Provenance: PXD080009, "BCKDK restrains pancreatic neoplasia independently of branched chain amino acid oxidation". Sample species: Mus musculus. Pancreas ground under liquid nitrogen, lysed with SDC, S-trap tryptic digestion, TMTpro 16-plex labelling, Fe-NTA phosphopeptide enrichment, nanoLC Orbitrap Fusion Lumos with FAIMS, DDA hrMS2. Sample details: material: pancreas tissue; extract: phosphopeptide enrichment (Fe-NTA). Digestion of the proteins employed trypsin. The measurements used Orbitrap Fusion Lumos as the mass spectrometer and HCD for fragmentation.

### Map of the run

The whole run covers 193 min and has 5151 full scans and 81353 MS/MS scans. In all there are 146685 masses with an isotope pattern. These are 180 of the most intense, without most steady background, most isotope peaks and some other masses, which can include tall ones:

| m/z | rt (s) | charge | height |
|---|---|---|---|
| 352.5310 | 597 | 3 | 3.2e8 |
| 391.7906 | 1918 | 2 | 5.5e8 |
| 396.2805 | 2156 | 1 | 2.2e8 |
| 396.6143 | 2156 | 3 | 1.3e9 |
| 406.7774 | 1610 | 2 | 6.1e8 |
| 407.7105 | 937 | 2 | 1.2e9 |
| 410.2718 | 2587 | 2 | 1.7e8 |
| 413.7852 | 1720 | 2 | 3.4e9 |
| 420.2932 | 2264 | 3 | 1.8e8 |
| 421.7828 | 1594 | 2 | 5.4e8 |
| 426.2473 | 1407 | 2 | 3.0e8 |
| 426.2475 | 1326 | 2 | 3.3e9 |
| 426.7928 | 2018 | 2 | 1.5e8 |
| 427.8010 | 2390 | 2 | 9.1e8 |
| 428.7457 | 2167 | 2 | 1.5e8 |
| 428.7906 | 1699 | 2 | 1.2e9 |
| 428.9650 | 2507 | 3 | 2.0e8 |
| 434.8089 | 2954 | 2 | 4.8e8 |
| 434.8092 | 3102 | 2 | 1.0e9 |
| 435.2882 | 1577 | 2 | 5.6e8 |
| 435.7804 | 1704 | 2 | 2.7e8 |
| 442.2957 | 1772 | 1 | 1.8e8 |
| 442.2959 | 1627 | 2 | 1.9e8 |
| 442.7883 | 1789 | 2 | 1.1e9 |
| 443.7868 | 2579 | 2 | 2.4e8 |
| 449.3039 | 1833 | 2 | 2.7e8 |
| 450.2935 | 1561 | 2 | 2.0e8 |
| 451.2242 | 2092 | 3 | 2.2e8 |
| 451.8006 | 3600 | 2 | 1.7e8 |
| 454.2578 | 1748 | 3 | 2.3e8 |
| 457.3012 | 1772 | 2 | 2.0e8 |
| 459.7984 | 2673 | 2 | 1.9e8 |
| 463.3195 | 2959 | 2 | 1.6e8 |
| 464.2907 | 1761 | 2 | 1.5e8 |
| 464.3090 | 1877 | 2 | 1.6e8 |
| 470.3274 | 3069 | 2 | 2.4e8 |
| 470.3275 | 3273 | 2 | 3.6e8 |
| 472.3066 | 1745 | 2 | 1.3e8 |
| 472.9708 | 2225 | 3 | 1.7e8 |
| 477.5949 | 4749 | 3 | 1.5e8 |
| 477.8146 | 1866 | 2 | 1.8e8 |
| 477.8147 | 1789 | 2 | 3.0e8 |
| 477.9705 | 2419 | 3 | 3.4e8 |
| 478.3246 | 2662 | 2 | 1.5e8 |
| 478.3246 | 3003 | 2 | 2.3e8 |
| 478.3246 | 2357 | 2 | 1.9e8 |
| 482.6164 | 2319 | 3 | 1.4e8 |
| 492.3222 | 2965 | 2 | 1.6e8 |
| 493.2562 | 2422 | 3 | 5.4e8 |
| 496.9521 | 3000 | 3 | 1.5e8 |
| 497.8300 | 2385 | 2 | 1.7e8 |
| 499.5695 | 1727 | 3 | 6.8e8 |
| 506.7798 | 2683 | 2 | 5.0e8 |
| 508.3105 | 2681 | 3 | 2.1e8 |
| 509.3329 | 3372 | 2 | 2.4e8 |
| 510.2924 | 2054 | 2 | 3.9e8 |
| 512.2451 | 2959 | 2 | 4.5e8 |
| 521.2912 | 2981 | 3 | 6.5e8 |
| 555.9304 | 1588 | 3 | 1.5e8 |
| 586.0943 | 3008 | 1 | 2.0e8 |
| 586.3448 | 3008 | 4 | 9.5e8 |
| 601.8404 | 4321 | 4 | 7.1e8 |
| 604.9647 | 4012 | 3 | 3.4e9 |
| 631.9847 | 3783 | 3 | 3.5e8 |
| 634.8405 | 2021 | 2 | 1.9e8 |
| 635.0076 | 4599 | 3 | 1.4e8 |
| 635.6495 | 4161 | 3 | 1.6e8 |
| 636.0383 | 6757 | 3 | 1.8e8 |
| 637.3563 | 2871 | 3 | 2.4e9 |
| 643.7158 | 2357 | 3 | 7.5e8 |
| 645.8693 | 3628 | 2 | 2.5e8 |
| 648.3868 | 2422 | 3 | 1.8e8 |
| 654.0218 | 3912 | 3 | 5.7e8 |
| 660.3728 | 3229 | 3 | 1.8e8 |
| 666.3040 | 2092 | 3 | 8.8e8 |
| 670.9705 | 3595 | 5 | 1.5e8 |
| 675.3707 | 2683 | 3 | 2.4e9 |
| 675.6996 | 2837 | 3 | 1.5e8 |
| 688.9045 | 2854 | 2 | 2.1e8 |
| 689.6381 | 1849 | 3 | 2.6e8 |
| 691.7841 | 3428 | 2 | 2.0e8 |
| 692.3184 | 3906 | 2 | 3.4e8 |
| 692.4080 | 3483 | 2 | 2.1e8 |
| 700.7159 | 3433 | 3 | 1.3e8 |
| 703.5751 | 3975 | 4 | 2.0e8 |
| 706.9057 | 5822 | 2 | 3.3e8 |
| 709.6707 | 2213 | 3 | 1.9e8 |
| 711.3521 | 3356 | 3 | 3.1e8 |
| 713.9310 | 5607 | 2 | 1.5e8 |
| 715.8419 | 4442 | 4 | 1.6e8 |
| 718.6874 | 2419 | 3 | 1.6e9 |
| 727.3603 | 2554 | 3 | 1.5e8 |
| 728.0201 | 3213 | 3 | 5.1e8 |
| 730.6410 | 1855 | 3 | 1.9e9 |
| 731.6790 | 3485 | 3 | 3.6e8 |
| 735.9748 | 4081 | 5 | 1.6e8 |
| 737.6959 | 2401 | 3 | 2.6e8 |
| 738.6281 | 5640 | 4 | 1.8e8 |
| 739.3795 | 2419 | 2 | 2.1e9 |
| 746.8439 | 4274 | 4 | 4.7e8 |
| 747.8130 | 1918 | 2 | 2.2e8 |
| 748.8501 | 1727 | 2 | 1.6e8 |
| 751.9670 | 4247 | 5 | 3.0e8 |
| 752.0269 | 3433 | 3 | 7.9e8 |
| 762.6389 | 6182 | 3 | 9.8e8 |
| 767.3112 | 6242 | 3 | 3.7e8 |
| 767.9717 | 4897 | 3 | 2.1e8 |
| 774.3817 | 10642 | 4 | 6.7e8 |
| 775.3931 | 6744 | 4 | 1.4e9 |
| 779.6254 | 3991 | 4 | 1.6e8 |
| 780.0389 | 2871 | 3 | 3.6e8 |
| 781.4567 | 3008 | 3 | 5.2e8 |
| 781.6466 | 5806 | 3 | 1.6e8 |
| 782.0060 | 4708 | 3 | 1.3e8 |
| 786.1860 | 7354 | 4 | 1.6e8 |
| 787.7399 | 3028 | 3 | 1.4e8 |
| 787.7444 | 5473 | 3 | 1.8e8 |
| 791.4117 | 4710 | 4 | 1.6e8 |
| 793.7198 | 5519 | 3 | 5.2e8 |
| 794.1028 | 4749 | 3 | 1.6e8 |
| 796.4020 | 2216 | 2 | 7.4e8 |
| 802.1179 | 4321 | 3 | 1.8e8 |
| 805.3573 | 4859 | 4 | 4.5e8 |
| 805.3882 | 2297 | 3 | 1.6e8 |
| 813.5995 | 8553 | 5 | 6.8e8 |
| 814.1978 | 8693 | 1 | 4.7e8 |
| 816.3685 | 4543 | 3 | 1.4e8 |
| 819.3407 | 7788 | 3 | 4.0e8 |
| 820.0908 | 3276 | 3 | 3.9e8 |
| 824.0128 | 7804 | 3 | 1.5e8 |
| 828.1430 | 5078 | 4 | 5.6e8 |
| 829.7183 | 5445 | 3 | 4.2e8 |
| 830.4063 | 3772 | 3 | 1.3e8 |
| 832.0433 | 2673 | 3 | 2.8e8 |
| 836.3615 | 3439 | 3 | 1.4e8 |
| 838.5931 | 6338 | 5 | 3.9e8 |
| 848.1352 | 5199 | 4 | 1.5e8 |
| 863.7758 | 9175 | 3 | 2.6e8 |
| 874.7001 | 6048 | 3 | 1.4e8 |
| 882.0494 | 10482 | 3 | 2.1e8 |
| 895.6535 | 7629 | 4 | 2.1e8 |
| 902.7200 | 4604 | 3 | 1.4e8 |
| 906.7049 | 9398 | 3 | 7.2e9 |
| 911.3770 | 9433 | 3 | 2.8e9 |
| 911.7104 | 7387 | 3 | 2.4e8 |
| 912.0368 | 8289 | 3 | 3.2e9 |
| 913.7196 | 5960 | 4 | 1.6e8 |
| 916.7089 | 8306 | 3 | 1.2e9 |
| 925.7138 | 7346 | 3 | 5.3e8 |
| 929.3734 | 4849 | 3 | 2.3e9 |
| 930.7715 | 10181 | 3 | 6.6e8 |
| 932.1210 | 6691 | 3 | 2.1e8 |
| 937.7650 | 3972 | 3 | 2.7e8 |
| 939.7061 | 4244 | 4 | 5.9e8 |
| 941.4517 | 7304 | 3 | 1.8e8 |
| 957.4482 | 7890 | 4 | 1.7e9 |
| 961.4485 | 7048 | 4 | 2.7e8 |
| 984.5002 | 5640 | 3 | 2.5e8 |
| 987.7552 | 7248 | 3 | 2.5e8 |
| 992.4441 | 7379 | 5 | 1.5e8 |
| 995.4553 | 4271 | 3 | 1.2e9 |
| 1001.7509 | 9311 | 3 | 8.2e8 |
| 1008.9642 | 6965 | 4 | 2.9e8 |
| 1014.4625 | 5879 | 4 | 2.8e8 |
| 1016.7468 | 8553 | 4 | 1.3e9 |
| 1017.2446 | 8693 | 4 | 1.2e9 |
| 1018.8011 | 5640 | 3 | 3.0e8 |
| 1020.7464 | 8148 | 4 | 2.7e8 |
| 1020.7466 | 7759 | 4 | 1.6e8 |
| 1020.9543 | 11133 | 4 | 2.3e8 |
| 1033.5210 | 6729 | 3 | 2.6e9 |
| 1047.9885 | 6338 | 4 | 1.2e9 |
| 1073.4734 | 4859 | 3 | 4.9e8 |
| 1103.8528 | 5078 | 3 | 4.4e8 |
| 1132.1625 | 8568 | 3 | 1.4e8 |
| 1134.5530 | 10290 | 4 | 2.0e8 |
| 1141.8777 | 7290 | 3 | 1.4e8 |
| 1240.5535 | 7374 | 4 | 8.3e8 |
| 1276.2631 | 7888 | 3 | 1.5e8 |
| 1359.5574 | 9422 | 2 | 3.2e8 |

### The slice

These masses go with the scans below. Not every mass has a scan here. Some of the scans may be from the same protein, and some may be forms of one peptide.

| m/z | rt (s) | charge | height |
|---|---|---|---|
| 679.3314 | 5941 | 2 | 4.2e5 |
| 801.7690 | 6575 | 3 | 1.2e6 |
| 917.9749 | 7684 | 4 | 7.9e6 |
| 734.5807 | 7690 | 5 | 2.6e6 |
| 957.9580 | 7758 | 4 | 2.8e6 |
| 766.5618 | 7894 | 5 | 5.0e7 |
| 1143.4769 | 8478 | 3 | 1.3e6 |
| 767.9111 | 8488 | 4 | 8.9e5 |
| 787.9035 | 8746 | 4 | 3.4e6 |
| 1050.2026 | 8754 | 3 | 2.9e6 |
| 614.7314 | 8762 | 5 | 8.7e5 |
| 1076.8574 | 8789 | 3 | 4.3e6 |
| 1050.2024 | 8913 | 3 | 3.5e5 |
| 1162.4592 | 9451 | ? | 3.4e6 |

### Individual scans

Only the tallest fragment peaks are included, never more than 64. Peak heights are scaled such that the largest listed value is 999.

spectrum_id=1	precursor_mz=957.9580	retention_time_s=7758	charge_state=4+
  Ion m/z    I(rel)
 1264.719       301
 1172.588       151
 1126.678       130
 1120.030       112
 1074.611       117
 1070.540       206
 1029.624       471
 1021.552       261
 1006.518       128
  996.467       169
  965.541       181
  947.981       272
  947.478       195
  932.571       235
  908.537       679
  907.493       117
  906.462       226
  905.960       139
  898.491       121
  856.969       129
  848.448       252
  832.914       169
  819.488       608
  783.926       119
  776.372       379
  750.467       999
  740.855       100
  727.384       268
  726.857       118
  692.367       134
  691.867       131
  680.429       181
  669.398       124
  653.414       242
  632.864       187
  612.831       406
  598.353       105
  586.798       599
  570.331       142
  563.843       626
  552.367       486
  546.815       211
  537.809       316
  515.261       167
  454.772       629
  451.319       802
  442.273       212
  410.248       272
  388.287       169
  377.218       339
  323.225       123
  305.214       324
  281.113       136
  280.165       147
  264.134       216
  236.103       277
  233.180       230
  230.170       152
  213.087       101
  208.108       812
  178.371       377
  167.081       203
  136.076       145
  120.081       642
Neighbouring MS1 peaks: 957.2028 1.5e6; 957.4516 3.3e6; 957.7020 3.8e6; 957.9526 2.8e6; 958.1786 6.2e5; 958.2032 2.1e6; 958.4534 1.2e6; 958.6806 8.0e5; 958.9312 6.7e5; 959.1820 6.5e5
Likeliest peptide: (+304.21)-HQVRT(+79.97)PS(+79.97)PLALEDTVELSS(+79.97)PPLS(+79.97)PTTK(+304.21)
Probability: 0.80
Also possible: (+304.21)-HQVRT(+79.97)PS(+79.97)PLALEDTVELS(+79.97)SPPLS(+79.97)PTTK(+304.21) (prob. 0.10); (+304.21)-HQVRT(+79.97)PS(+79.97)PLALEDT(+79.97)VELSSPPLS(+79.97)PTTK(+304.21) (prob. 0.05)
Too few site-determining ions to place the modification firmly.
Labelled peaks (first sequence): {"tag ion": 305.21, "y5-H3PO4^2": 410.25, "b1": 442.27, "y1": 451.32, "b5-H3PO4^2": 454.77, "y2": 552.37, "y8-H3PO4^2": 563.84, "b2": 570.33, "b7-H3PO4^2": 586.80, "y8^2": 612.83, "y3": 653.41, "b3": 669.40, "b9-H3PO4^2": 691.87, "b9-H3PO4^2 13C": 692.37, "b10-H3PO4^2": 727.38, "b9^2": 740.86, "y4": 750.47, "b10^2": 776.37, "b11-H3PO4^2": 783.93, "y5-H3PO4": 819.49, "b11^2": 832.91, "b12-H3PO4^2": 848.45, "b13-H3PO4^2": 905.96, "b13-H3PO4^2 13C": 906.46, "b5-H3PO4": 908.54, "y6-H3PO4": 932.57, "b14-H2O^2": 996.47, "b5": 1006.52, "y7-H3PO4": 1029.62, "b16-H3PO4^2": 1070.54, "y8-H3PO4": 1126.68, "b7-H3PO4": 1172.59}

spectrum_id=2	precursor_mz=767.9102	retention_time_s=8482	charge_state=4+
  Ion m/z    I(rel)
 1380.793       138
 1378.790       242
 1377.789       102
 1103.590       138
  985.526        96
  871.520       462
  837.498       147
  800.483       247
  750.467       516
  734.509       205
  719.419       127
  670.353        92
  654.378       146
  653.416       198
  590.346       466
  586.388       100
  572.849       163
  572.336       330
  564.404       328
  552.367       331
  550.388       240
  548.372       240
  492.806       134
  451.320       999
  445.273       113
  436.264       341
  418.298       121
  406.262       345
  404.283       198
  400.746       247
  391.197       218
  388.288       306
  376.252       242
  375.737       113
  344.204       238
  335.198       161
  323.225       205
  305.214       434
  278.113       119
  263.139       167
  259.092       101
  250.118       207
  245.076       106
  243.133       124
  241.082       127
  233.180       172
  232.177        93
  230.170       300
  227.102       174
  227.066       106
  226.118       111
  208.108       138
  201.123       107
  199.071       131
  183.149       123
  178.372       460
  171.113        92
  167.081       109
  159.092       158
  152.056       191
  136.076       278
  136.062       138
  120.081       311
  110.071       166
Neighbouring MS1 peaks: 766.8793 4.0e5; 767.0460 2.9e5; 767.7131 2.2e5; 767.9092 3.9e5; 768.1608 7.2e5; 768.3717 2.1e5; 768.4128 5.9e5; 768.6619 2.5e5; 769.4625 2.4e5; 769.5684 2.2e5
Likeliest peptide: (+304.21)-TPSPLALEDTVELSS(+79.97)PPLSPTTK(+304.21)
Probability: 0.55
Also possible: (+304.21)-TPSPLALEDT(+79.97)VELSSPPLSPTTK(+304.21) (prob. 0.20); (+304.21)-TPSPLALEDTVELS(+79.97)SPPLSPTTK(+304.21) (prob. 0.15)
Too few site-determining ions to place the modification firmly.
Labelled peaks (first sequence): {"tag ion": 305.21, "y4^2": 375.74, "b1": 406.26, "y1": 451.32, "y2": 552.37, "b3-H2O": 572.34, "y8^2": 572.85, "b3": 590.35, "y3": 653.42, "y4": 750.47, "b5": 800.48, "y5": 837.50, "b6": 871.52}

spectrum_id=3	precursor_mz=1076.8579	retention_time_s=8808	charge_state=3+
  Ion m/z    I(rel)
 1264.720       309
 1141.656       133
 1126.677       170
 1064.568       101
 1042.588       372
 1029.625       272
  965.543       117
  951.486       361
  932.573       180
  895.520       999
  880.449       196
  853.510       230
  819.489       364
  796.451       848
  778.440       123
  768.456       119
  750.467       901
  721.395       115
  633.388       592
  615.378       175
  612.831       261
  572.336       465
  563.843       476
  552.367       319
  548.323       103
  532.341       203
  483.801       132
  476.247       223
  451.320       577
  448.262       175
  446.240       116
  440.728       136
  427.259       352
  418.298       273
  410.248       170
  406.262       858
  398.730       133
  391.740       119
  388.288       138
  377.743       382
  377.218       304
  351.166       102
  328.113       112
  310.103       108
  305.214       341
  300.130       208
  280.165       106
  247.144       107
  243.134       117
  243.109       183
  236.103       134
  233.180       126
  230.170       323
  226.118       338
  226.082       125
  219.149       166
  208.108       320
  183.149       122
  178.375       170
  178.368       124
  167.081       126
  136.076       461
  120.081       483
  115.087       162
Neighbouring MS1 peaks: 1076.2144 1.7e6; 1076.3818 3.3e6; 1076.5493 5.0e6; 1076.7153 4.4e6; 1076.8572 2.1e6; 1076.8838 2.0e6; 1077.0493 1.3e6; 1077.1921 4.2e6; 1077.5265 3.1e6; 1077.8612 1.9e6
Likeliest peptide: (+304.21)-TPS(+79.97)PLALEDTVELSS(+79.97)PPLS(+79.97)PTTK(+304.21)
Probability: 0.55
Also possible: (+304.21)-TPS(+79.97)PLALEDT(+79.97)VELSSPPLS(+79.97)PTTK(+304.21) (prob. 0.20); (+304.21)-TPS(+79.97)PLALEDTVELS(+79.97)SPPLS(+79.97)PTTK(+304.21) (prob. 0.20)
Too few site-determining ions to place the modification firmly.
Labelled peaks (first sequence): {"tag ion": 305.21, "b1": 406.26, "y5-H3PO4^2": 410.25, "y1": 451.32, "y2": 552.37, "y8-H3PO4^2": 563.84, "b3-H3PO4": 572.34, "y8^2": 612.83, "y4": 750.47, "y5-H3PO4": 819.49, "b6-H3PO4": 853.51, "b5": 880.45, "y6-H3PO4": 932.57, "b6": 951.49, "y7-H3PO4": 1029.63, "b7": 1064.57, "y8-H3PO4": 1126.68}

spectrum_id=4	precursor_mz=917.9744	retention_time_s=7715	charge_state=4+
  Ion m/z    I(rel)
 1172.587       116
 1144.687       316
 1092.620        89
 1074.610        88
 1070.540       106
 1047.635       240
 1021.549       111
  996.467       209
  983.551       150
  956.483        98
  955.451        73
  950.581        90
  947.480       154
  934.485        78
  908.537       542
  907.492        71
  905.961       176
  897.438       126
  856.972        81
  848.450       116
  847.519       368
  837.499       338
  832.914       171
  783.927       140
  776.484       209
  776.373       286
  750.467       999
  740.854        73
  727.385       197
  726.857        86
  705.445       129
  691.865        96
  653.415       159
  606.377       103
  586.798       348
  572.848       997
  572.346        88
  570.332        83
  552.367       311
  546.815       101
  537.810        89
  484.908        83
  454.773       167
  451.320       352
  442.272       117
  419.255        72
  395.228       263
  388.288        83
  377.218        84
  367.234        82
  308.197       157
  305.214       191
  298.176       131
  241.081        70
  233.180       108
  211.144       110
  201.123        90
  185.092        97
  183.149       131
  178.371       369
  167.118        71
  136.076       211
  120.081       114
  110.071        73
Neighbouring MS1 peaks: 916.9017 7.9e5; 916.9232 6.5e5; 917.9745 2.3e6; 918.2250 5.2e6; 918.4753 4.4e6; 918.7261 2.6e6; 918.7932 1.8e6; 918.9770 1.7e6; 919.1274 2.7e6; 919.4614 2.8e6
Likeliest peptide: (+304.21)-HQVRT(+79.97)PS(+79.97)PLALEDTVELSSPPLSPTTK(+304.21)
Probability: 0.99
Labelled peaks: {"immonium H": 110.07, "internal PL-CO": 183.15, "internal SP": 185.09, "internal TV": 201.12, "internal PL": 211.14, "internal PLS": 298.18, "tag ion": 305.21, "internal PPL": 308.20, "internal SPPL": 395.23, "y5^2": 419.26, "b1": 442.27, "y1": 451.32, "b5-H3PO4^2": 454.77, "y2": 552.37, "b2": 570.33, "y8^2": 572.85, "b7-H3PO4^2": 586.80, "y3": 653.42, "b9-H3PO4^2": 691.87, "b10-H3PO4^2": 727.39, "b9^2": 740.85, "y4": 750.47, "b10^2": 776.37, "b11-H3PO4^2": 783.93, "b11^2": 832.91, "y5": 837.50, "b12-H3PO4^2": 848.45, "b12^2": 897.44, "b13-H3PO4^2": 905.96, "b5-H3PO4": 908.54, "y6": 950.58, "b14-H3PO4^2": 956.48, "b14-H2O^2": 996.47, "y7": 1047.64, "b16-H3PO4^2": 1070.54, "y8": 1144.69, "b7-H3PO4": 1172.59}

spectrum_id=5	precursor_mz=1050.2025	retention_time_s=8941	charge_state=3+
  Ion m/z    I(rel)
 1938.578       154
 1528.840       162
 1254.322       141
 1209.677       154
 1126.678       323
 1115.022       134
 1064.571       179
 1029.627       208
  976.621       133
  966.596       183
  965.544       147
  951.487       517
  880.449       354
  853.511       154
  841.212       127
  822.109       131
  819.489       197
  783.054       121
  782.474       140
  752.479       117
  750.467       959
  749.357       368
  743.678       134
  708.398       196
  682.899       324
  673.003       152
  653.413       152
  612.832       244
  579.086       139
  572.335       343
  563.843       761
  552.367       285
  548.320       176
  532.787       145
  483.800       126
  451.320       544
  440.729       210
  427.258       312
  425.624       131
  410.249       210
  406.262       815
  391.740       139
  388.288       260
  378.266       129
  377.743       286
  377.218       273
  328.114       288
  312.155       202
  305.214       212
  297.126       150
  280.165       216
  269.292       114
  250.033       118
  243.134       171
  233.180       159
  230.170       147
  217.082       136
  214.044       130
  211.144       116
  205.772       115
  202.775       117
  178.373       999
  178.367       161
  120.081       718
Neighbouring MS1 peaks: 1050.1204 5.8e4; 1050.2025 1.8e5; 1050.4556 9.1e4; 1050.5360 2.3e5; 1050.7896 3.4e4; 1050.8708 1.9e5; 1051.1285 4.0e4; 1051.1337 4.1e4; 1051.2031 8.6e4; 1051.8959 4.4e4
Against scan 4, the neutral mass is about 520.28 Da lighter. Recurring here: that scan's y1, y2, y3 and y4.
Likeliest peptide: (+304.21)-TPS(+79.97)PLALEDTVELSSPPLS(+79.97)PTTK(+304.21)
Probability: 0.98
Labelled peaks: {"internal PL": 211.14, "internal DT": 217.08, "internal LE": 243.13, "tag ion": 305.21, "a1": 378.27, "b1": 406.26, "y5-H3PO4^2": 410.25, "internal LALE": 427.26, "y1": 451.32, "y2": 552.37, "y8-H3PO4^2": 563.84, "b3-H3PO4": 572.34, "y8^2": 612.83, "y3": 653.41, "b4-H2O": 749.36, "y4": 750.47, "b5-H3PO4": 782.47, "y5-H3PO4": 819.49, "b6-H3PO4": 853.51, "b5": 880.45, "b6": 951.49, "b7-H3PO4": 966.60, "y7-H3PO4": 1029.63, "b7": 1064.57, "y8-H3PO4": 1126.68}

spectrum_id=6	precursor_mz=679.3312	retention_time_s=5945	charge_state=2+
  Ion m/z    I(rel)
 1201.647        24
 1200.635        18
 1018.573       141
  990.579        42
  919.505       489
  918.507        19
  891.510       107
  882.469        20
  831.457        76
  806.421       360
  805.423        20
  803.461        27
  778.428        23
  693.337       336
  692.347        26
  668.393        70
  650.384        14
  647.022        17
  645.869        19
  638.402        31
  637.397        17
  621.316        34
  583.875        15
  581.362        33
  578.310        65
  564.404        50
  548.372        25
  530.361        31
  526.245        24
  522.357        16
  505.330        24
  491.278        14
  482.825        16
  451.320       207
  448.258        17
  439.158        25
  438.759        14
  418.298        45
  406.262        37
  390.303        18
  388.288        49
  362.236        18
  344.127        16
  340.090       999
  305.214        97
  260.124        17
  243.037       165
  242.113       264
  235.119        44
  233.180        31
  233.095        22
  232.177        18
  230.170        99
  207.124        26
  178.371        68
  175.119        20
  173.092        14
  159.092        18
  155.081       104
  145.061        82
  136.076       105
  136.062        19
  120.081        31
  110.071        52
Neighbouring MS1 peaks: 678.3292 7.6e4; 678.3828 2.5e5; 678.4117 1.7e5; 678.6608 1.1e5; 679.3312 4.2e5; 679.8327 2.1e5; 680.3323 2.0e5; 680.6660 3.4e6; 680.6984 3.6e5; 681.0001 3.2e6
Likeliest peptide: (+304.21)-TGDDLLVPGS(+79.97)
Probability: 0.99
Labelled peaks: {"y2-H3PO4": 145.06, "internal PG": 155.08, "y3-H3PO4": 242.11, "y2": 243.04, "tag ion": 305.21, "y3": 340.09, "b1": 406.26, "y4": 439.16, "b3": 578.31, "b4": 693.34, "a5": 778.43, "b5": 806.42, "a6": 891.51, "b6": 919.51, "a7": 990.58, "b7": 1018.57}

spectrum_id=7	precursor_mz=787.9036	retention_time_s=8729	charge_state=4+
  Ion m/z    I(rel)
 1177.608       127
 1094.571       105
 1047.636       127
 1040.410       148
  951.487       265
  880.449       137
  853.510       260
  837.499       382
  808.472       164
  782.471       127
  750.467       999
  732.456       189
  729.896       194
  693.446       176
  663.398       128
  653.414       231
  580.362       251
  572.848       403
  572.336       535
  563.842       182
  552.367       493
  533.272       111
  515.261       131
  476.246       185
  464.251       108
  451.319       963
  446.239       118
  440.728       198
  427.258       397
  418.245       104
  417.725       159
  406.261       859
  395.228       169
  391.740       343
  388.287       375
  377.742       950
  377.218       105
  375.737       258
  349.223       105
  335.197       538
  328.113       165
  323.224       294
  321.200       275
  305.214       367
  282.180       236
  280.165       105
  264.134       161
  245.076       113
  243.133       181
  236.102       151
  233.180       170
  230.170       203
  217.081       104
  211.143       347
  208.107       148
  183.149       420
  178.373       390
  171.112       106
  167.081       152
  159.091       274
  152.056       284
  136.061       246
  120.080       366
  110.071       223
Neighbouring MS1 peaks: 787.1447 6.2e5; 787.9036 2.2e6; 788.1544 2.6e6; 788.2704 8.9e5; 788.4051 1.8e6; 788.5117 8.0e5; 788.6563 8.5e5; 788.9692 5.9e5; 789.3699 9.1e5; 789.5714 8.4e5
The same neutral mass as scan 5, in a different charge state, but 4 min earlier. A modification may sit on another residue here, which would move the fragments between the two sites. Recurring here: scan 5's b1, b5, b6, y1, y2, y3 and y4.
Likeliest peptide: (+304.21)-TPS(+79.97)PLALEDTVELSS(+79.97)PPLSPTTK(+304.21)
Probability: 0.60
Also possible: (+304.21)-TPS(+79.97)PLALEDT(+79.97)VELSSPPLSPTTK(+304.21) (prob. 0.20); (+304.21)-TPS(+79.97)PLALEDTVELS(+79.97)SPPLSPTTK(+304.21) (prob. 0.20)
Too few site-determining ions to place the modification firmly.
Labelled peaks (first sequence): {"internal PLA": 282.18, "tag ion": 305.21, "y4^2": 375.74, "internal PPLS": 395.23, "b1": 406.26, "internal LALE": 427.26, "y1": 451.32, "y2": 552.37, "y8-H2O^2": 563.84, "b3-H3PO4": 572.34, "y8^2": 572.85, "y3": 653.41, "y4-H2O": 732.46, "y4": 750.47, "b5-H3PO4": 782.47, "y5": 837.50, "b6-H3PO4": 853.51, "b5": 880.45, "b6": 951.49, "y7": 1047.64}

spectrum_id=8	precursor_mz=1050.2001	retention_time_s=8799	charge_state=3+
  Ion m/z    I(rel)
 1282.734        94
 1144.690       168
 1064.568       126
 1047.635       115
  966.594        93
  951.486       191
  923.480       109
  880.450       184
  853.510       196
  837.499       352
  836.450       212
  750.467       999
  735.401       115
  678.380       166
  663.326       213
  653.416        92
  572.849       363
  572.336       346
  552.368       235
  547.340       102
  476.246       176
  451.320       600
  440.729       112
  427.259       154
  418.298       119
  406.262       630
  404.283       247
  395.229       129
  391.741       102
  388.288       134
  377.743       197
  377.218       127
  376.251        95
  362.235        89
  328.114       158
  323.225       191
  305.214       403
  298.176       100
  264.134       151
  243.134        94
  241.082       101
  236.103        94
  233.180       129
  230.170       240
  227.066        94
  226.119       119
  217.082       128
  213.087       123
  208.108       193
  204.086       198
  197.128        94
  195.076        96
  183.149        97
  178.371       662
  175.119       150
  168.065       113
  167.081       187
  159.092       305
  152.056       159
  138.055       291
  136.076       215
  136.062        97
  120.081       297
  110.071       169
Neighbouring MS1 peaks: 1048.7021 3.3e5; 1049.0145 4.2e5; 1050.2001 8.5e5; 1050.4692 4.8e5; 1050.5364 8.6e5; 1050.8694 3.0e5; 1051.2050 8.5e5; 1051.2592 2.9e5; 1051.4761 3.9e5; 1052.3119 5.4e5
Likeliest peptide: (+304.21)-TPS(+79.97)PLALEDTVELSS(+79.97)PPLSPTTK(+304.21)
Probability: 0.40
Also possible: (+304.21)-TPS(+79.97)PLALEDT(+79.97)VELSSPPLSPTTK(+304.21) (prob. 0.35); (+304.21)-TPS(+79.97)PLALEDTVELS(+79.97)SPPLSPTTK(+304.21) (prob. 0.25)
Too few site-determining ions to place the modification firmly.
Labelled peaks (first sequence): {"internal PLS": 298.18, "tag ion": 305.21, "internal PPLS": 395.23, "b1": 406.26, "internal LALE": 427.26, "y1": 451.32, "y2": 552.37, "b3-H3PO4": 572.34, "y8^2": 572.85, "y3": 653.42, "y4": 750.47, "y5": 837.50, "b6-H3PO4": 853.51, "b5": 880.45, "b6": 951.49, "b7-H3PO4": 966.59, "y7": 1047.64, "b7": 1064.57, "y8": 1144.69}

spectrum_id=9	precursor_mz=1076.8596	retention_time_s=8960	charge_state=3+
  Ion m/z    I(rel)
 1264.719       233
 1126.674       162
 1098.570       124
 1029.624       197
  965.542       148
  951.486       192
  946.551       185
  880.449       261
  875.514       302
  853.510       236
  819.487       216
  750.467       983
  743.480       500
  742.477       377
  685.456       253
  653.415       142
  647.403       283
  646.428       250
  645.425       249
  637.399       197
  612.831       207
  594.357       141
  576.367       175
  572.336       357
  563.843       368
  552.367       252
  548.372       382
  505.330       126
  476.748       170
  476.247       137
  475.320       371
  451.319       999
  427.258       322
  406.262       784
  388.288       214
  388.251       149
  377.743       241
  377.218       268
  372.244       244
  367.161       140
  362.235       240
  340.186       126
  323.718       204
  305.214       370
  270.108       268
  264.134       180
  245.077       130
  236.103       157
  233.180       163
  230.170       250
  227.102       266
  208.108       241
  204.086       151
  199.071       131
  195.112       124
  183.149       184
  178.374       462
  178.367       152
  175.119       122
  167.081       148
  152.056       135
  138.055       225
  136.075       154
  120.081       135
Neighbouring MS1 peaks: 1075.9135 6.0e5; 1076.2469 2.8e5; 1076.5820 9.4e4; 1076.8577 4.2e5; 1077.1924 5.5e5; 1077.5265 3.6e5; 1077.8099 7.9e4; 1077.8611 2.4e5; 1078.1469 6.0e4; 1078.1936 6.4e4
Relative to scan 5, the neutral mass is about 79.97 Da heavier. The peaks in common include that scan's b1, b5, b6, y1, y2, y3, y4 and y8^2.
Likeliest peptide: (+304.21)-TPS(+79.97)PLALEDTVELSS(+79.97)PPLS(+79.97)PTTK(+304.21)
Probability: 0.55
Also possible: (+304.21)-TPS(+79.97)PLALEDTVELS(+79.97)SPPLS(+79.97)PTTK(+304.21) (prob. 0.20); (+304.21)-TPS(+79.97)PLALEDT(+79.97)VELSSPPLS(+79.97)PTTK(+304.21) (prob. 0.15)
Too few site-determining ions to place the modification firmly.
Labelled peaks (first sequence): {"tag ion": 305.21, "b1": 406.26, "y1": 451.32, "a2": 475.32, "y2": 552.37, "y8-H3PO4^2": 563.84, "b3-H3PO4": 572.34, "y8^2": 612.83, "y3": 653.42, "y4": 750.47, "y5-H3PO4": 819.49, "b6-H3PO4": 853.51, "b5": 880.45, "b6": 951.49, "y7-H3PO4": 1029.62, "y8-H3PO4": 1126.67}

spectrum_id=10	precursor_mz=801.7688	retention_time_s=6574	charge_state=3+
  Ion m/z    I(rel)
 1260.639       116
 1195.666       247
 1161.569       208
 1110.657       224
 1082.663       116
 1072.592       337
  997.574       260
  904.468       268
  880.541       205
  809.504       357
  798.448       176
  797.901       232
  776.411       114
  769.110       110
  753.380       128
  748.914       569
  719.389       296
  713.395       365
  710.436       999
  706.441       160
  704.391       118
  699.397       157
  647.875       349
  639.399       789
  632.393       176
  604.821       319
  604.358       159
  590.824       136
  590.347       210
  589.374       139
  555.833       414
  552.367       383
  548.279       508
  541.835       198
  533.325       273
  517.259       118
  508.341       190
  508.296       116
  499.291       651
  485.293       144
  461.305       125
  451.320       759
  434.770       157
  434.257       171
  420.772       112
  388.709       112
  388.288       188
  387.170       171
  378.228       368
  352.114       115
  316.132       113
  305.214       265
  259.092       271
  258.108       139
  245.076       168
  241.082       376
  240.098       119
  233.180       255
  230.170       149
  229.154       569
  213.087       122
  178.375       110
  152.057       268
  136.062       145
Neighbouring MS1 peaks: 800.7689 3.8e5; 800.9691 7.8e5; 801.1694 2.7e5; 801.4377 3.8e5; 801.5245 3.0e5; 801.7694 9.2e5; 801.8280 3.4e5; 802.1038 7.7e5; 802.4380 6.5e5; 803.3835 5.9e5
Likeliest peptide: (+304.21)-RQPS(+79.97)IELPSMAVASTK(+304.21)
Probability: 0.99
Labelled peaks: {"tag ion": 305.21, "internal PSM": 316.13, "b4-H3PO4^2": 378.23, "internal PSMA": 387.17, "b5-H3PO4^2": 434.77, "y1": 451.32, "b6-H3PO4^2": 499.29, "b6^2": 548.28, "y2": 552.37, "b7-H3PO4^2": 555.83, "b2": 589.37, "b8-H3PO4^2": 604.36, "b7^2": 604.82, "y3": 639.40, "b9-H3PO4^2": 647.88, "y4": 710.44, "b10-H3PO4^2": 713.40, "b11-H3PO4^2": 748.91, "b10-H2O^2": 753.38, "precursor-H3PO4^3": 769.11, "b11^2": 797.90, "b12-H3PO4^2": 798.45, "y5": 809.50, "y6": 880.54, "b6-H3PO4": 997.57, "b7-H3PO4": 1110.66, "y9": 1195.67}

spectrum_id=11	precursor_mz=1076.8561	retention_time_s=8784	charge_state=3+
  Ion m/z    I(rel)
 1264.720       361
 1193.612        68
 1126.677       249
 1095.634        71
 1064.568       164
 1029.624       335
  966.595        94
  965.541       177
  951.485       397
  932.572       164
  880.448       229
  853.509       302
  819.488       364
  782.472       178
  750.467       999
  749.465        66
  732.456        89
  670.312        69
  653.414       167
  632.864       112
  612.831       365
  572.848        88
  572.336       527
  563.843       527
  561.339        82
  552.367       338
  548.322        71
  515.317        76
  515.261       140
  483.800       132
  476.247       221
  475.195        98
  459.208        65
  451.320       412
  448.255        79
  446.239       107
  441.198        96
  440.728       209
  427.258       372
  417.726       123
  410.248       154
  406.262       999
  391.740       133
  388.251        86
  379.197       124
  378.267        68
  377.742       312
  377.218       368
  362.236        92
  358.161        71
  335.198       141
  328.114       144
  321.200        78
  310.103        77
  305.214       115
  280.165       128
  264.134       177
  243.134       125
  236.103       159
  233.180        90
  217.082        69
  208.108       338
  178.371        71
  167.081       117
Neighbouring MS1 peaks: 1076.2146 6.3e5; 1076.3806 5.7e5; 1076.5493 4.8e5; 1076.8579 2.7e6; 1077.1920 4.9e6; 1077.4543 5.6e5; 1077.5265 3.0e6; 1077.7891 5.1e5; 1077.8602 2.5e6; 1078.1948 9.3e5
Against scan 5, the neutral mass is about 79.96 Da heavier. The peaks in common include that scan's b5, b6, b7, y1, y2, y3, y4 and y8^2.
Likeliest peptide: (+304.21)-TPS(+79.97)PLALEDTVELSS(+79.97)PPLS(+79.97)PTTK(+304.21)
Probability: 0.55
Also possible: (+304.21)-TPS(+79.97)PLALEDTVELS(+79.97)SPPLS(+79.97)PTTK(+304.21) (prob. 0.25); (+304.21)-TPS(+79.97)PLALEDT(+79.97)VELSSPPLS(+79.97)PTTK(+304.21) (prob. 0.20)
Too few site-determining ions to place the modification firmly.
Labelled peaks (first sequence): {"internal DT": 217.08, "internal LE": 243.13, "tag ion": 305.21, "internal LED": 358.16, "a1": 378.27, "b1": 406.26, "y5-H3PO4^2": 410.25, "y1": 451.32, "internal LEDT": 459.21, "internal PS(+79.97)PL": 475.20, "y7-H3PO4^2": 515.32, "y2": 552.37, "y8-H3PO4^2": 563.84, "b3-H3PO4": 572.34, "y8^2": 612.83, "y3": 653.41, "b3": 670.31, "y4-H2O": 732.46, "y4": 750.47, "b5-H3PO4": 782.47, "y5-H3PO4": 819.49, "b6-H3PO4": 853.51, "b5": 880.45, "y6-H3PO4": 932.57, "b6": 951.49, "b7-H3PO4": 966.60, "y7-H3PO4": 1029.62, "b7": 1064.57, "b8-H3PO4": 1095.63, "y8-H3PO4": 1126.68, "b8": 1193.61}

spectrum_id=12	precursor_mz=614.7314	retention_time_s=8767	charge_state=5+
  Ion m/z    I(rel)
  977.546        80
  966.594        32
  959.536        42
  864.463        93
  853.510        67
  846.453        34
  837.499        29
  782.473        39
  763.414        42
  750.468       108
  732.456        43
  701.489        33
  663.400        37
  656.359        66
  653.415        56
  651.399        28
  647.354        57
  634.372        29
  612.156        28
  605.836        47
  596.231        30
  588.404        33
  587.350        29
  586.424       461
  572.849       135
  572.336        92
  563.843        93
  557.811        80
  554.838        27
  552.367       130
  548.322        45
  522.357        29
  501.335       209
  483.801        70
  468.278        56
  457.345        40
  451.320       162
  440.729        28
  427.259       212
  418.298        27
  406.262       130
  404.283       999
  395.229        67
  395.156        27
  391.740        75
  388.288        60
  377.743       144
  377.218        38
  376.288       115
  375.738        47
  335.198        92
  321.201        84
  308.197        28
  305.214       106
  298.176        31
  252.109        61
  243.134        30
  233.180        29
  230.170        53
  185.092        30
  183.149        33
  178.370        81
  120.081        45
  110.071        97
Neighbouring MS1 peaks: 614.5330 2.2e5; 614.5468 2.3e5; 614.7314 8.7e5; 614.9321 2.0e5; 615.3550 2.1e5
Likeliest peptide: (+304.21)-TPS(+79.97)PLALEDTVELSSPPLSPTTK(+304.21) isolated at M+1
Probability: 0.99
Labelled peaks: {"internal PLS": 298.18, "tag ion": 305.21, "internal PPL": 308.20, "y4^2": 375.74, "internal SPPL": 395.23, "b1": 406.26, "y1": 451.32, "y2": 552.37, "y8-H2O^2": 563.84, "b3-H3PO4": 572.34, "y8^2": 572.85, "y3": 653.42, "y4-H2O": 732.46, "y4": 750.47, "b5-H3PO4": 782.47, "y5": 837.50, "b6-H3PO4": 853.51, "b7-H3PO4": 966.59}

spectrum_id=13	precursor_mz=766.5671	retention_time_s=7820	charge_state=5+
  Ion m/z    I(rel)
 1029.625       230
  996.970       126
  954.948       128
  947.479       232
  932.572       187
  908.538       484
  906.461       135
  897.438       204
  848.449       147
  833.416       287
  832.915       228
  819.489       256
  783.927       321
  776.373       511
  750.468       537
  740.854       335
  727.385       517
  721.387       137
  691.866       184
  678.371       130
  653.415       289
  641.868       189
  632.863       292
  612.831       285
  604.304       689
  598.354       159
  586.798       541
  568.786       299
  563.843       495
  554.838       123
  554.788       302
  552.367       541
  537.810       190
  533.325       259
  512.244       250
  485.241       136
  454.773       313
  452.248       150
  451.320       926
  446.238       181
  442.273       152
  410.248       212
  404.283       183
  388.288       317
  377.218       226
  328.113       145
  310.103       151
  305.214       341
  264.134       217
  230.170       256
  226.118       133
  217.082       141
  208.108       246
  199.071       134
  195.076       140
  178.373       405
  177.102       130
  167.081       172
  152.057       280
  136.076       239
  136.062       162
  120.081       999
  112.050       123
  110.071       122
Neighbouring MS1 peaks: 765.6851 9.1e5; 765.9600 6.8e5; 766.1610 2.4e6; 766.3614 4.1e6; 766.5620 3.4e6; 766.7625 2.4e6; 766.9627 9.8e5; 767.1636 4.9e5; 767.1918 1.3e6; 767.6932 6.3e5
Relative to scan 4, the neutral mass is about 159.93 Da heavier. Recurring here: scan 4's b9^2, b10^2, b11^2, b12^2, y1, y2, y3 and y4.
Likeliest peptide: (+304.21)-HQVRT(+79.97)PS(+79.97)PLALEDTVELSS(+79.97)PPLS(+79.97)PTTK(+304.21)
Probability: 0.70
Also possible: (+304.21)-HQVRT(+79.97)PS(+79.97)PLALEDTVELS(+79.97)SPPLS(+79.97)PTTK(+304.21) (prob. 0.20); (+304.21)-HQVRT(+79.97)PS(+79.97)PLALEDT(+79.97)VELSSPPLS(+79.97)PTTK(+304.21) (prob. 0.10)
Too few site-determining ions to place the modification firmly.
Labelled peaks (first sequence): {"immonium H": 110.07, "internal DT-H2O": 199.07, "internal DT": 217.08, "tag ion": 305.21, "y5-H3PO4^2": 410.25, "b1": 442.27, "y1": 451.32, "b5-H3PO4^2": 454.77, "y2": 552.37, "y8-H3PO4^2": 563.84, "b7-H3PO4^2": 586.80, "y8^2": 612.83, "y3": 653.42, "b9-H3PO4^2": 691.87, "b10-H3PO4^2": 727.39, "b9^2": 740.85, "y4": 750.47, "b10^2": 776.37, "b11-H3PO4^2": 783.93, "y5-H3PO4": 819.49, "b11^2": 832.92, "b11^2 13C": 833.42, "b12-H3PO4^2": 848.45, "b12^2": 897.44, "b5-H3PO4": 908.54, "y6-H3PO4": 932.57, "b13^2": 954.95, "y7-H3PO4": 1029.63}

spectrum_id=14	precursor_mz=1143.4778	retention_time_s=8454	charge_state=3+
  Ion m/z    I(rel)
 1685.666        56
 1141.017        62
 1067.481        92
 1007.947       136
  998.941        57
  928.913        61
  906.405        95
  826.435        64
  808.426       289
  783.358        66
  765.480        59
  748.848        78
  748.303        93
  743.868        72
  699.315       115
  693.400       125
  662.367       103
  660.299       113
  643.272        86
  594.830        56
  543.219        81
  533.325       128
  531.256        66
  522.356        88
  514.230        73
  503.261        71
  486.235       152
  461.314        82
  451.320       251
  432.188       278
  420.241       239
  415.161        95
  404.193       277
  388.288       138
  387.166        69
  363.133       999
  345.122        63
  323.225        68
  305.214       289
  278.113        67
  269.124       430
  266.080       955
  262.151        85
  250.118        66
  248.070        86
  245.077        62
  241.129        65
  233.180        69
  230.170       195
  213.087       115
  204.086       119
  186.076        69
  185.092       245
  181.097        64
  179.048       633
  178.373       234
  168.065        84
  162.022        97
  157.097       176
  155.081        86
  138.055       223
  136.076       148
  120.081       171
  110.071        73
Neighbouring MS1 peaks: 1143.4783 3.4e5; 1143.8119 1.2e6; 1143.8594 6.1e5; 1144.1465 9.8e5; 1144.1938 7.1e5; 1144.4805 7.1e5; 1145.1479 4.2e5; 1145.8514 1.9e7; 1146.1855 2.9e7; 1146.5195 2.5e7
Likeliest peptide: (+304.21)-RYS(+79.97)DGWC(+57.02)EGVSSEGTGFFPGNYVEPSC(+57.02)
Probability: 0.90
Labelled peaks: {"immonium F": 120.08, "immonium Y": 136.08, "internal PG": 155.08, "internal GV": 157.10, "y1": 179.05, "internal PS": 185.09, "y2-H2O": 248.07, "internal NY-CO": 250.12, "y2": 266.08, "internal PGN": 269.12, "internal NY": 278.11, "tag ion": 305.21, "y3-H2O": 345.12, "y3": 363.13, "internal PGNY": 432.19, "b1": 461.31, "internal PGNYV": 531.26, "internal PGNYVE": 660.30, "b3-H3PO4": 693.40, "b9-H3PO4^2": 699.32, "b9^2": 748.30, "b10-H3PO4^2": 748.85, "b4-H3PO4": 808.43, "b4": 906.41, "b14-H3PO4^2": 928.91, "b16-H3PO4^2": 1007.95}

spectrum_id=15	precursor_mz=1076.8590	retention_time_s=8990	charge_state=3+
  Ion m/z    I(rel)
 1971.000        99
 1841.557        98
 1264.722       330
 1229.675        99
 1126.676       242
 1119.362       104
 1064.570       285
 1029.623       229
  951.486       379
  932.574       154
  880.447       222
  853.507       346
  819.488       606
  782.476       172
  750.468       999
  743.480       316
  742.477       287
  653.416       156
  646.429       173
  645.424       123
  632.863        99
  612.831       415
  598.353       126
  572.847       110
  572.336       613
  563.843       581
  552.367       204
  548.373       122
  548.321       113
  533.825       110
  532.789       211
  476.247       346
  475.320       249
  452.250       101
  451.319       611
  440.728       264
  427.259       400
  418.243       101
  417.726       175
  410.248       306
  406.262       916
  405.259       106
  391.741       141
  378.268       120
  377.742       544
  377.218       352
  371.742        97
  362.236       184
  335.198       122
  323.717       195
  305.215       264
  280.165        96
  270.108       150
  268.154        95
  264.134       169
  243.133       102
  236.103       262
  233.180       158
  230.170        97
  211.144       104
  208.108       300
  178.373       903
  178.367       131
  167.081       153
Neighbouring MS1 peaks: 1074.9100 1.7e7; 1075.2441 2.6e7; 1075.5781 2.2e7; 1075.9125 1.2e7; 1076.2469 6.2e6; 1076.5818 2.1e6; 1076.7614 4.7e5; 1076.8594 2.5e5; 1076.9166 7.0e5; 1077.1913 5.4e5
Likeliest peptide: (+304.21)-TPS(+79.97)PLALEDTVELSS(+79.97)PPLS(+79.97)PTTK(+304.21)
Probability: 0.50
Also possible: (+304.21)-TPS(+79.97)PLALEDTVELS(+79.97)SPPLS(+79.97)PTTK(+304.21) (prob. 0.25); (+304.21)-TPS(+79.97)PLALEDT(+79.97)VELSSPPLS(+79.97)PTTK(+304.21) (prob. 0.25)
Too few site-determining ions to place the modification firmly.
Labelled peaks (first sequence): {"internal PL": 211.14, "internal LE": 243.13, "tag ion": 305.22, "a1": 378.27, "b1": 406.26, "y5-H3PO4^2": 410.25, "y1": 451.32, "a2": 475.32, "y2": 552.37, "y8-H3PO4^2": 563.84, "b3-H3PO4": 572.34, "y8^2": 612.83, "y3": 653.42, "y4": 750.47, "b5-H3PO4": 782.48, "y5-H3PO4": 819.49, "b6-H3PO4": 853.51, "b5": 880.45, "y6-H3PO4": 932.57, "b6": 951.49, "y7-H3PO4": 1029.62, "b7": 1064.57, "y8-H3PO4": 1126.68}

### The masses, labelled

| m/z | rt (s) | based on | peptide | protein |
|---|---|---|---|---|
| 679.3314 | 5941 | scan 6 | (+304.21)-TGDDLLVPGS(+79.97) | Frat1 |
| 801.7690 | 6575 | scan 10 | (+304.21)-RQPS(+79.97)IELPSMAVASTK(+304.21) | Lsp1 |
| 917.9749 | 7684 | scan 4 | (+304.21)-HQVRT(+79.97)PS(+79.97)PLALEDTVELSSPPLSPTTK(+304.21) | Lsp1 |
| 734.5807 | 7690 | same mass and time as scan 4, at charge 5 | (+304.21)-HQVRT(+79.97)PS(+79.97)PLALEDTVELSSPPLSPTTK(+304.21) | Lsp1 |
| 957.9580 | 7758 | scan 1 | (+304.21)-HQVRT(+79.97)PS(+79.97)PLALEDTVELSS(+79.97)PPLS(+79.97)PTTK(+304.21) (site uncertain) | Lsp1 |
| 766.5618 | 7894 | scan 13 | (+304.21)-HQVRT(+79.97)PS(+79.97)PLALEDTVELSS(+79.97)PPLS(+79.97)PTTK(+304.21) (site uncertain) | Lsp1 |
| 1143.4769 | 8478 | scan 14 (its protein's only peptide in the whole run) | (+304.21)-RYS(+79.97)DGWC(+57.02)EGVSSEGTGFFPGNYVEPSC(+57.02) | Abi3 (rests on one peptide) |
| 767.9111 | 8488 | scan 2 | (+304.21)-TPSPLALEDTVELSS(+79.97)PPLSPTTK(+304.21) (site uncertain) | Lsp1 |
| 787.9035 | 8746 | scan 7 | (+304.21)-TPS(+79.97)PLALEDTVELSS(+79.97)PPLSPTTK(+304.21) (site uncertain) | Lsp1 |
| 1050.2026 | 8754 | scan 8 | (+304.21)-TPS(+79.97)PLALEDTVELSS(+79.97)PPLSPTTK(+304.21) (site uncertain) | Lsp1 |
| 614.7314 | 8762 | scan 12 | (+304.21)-TPS(+79.97)PLALEDTVELSSPPLSPTTK(+304.21) isolated at M+1 | Lsp1 |
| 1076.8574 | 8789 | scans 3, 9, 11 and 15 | (+304.21)-TPS(+79.97)PLALEDTVELSS(+79.97)PPLS(+79.97)PTTK(+304.21) (site uncertain) | Lsp1 |
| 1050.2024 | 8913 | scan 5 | (+304.21)-TPS(+79.97)PLALEDTVELSSPPLS(+79.97)PTTK(+304.21) | Lsp1 |
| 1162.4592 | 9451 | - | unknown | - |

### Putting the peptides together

- Scans 1, 2, 3, 4, 5, 7, 8, 9, 10, 11, 12, 13 and 15: 3 peptides of Lymphocyte-specific protein 1 (Lsp1, P19973). These scans cover residues 162-188 and 240-255 of its 330 residues.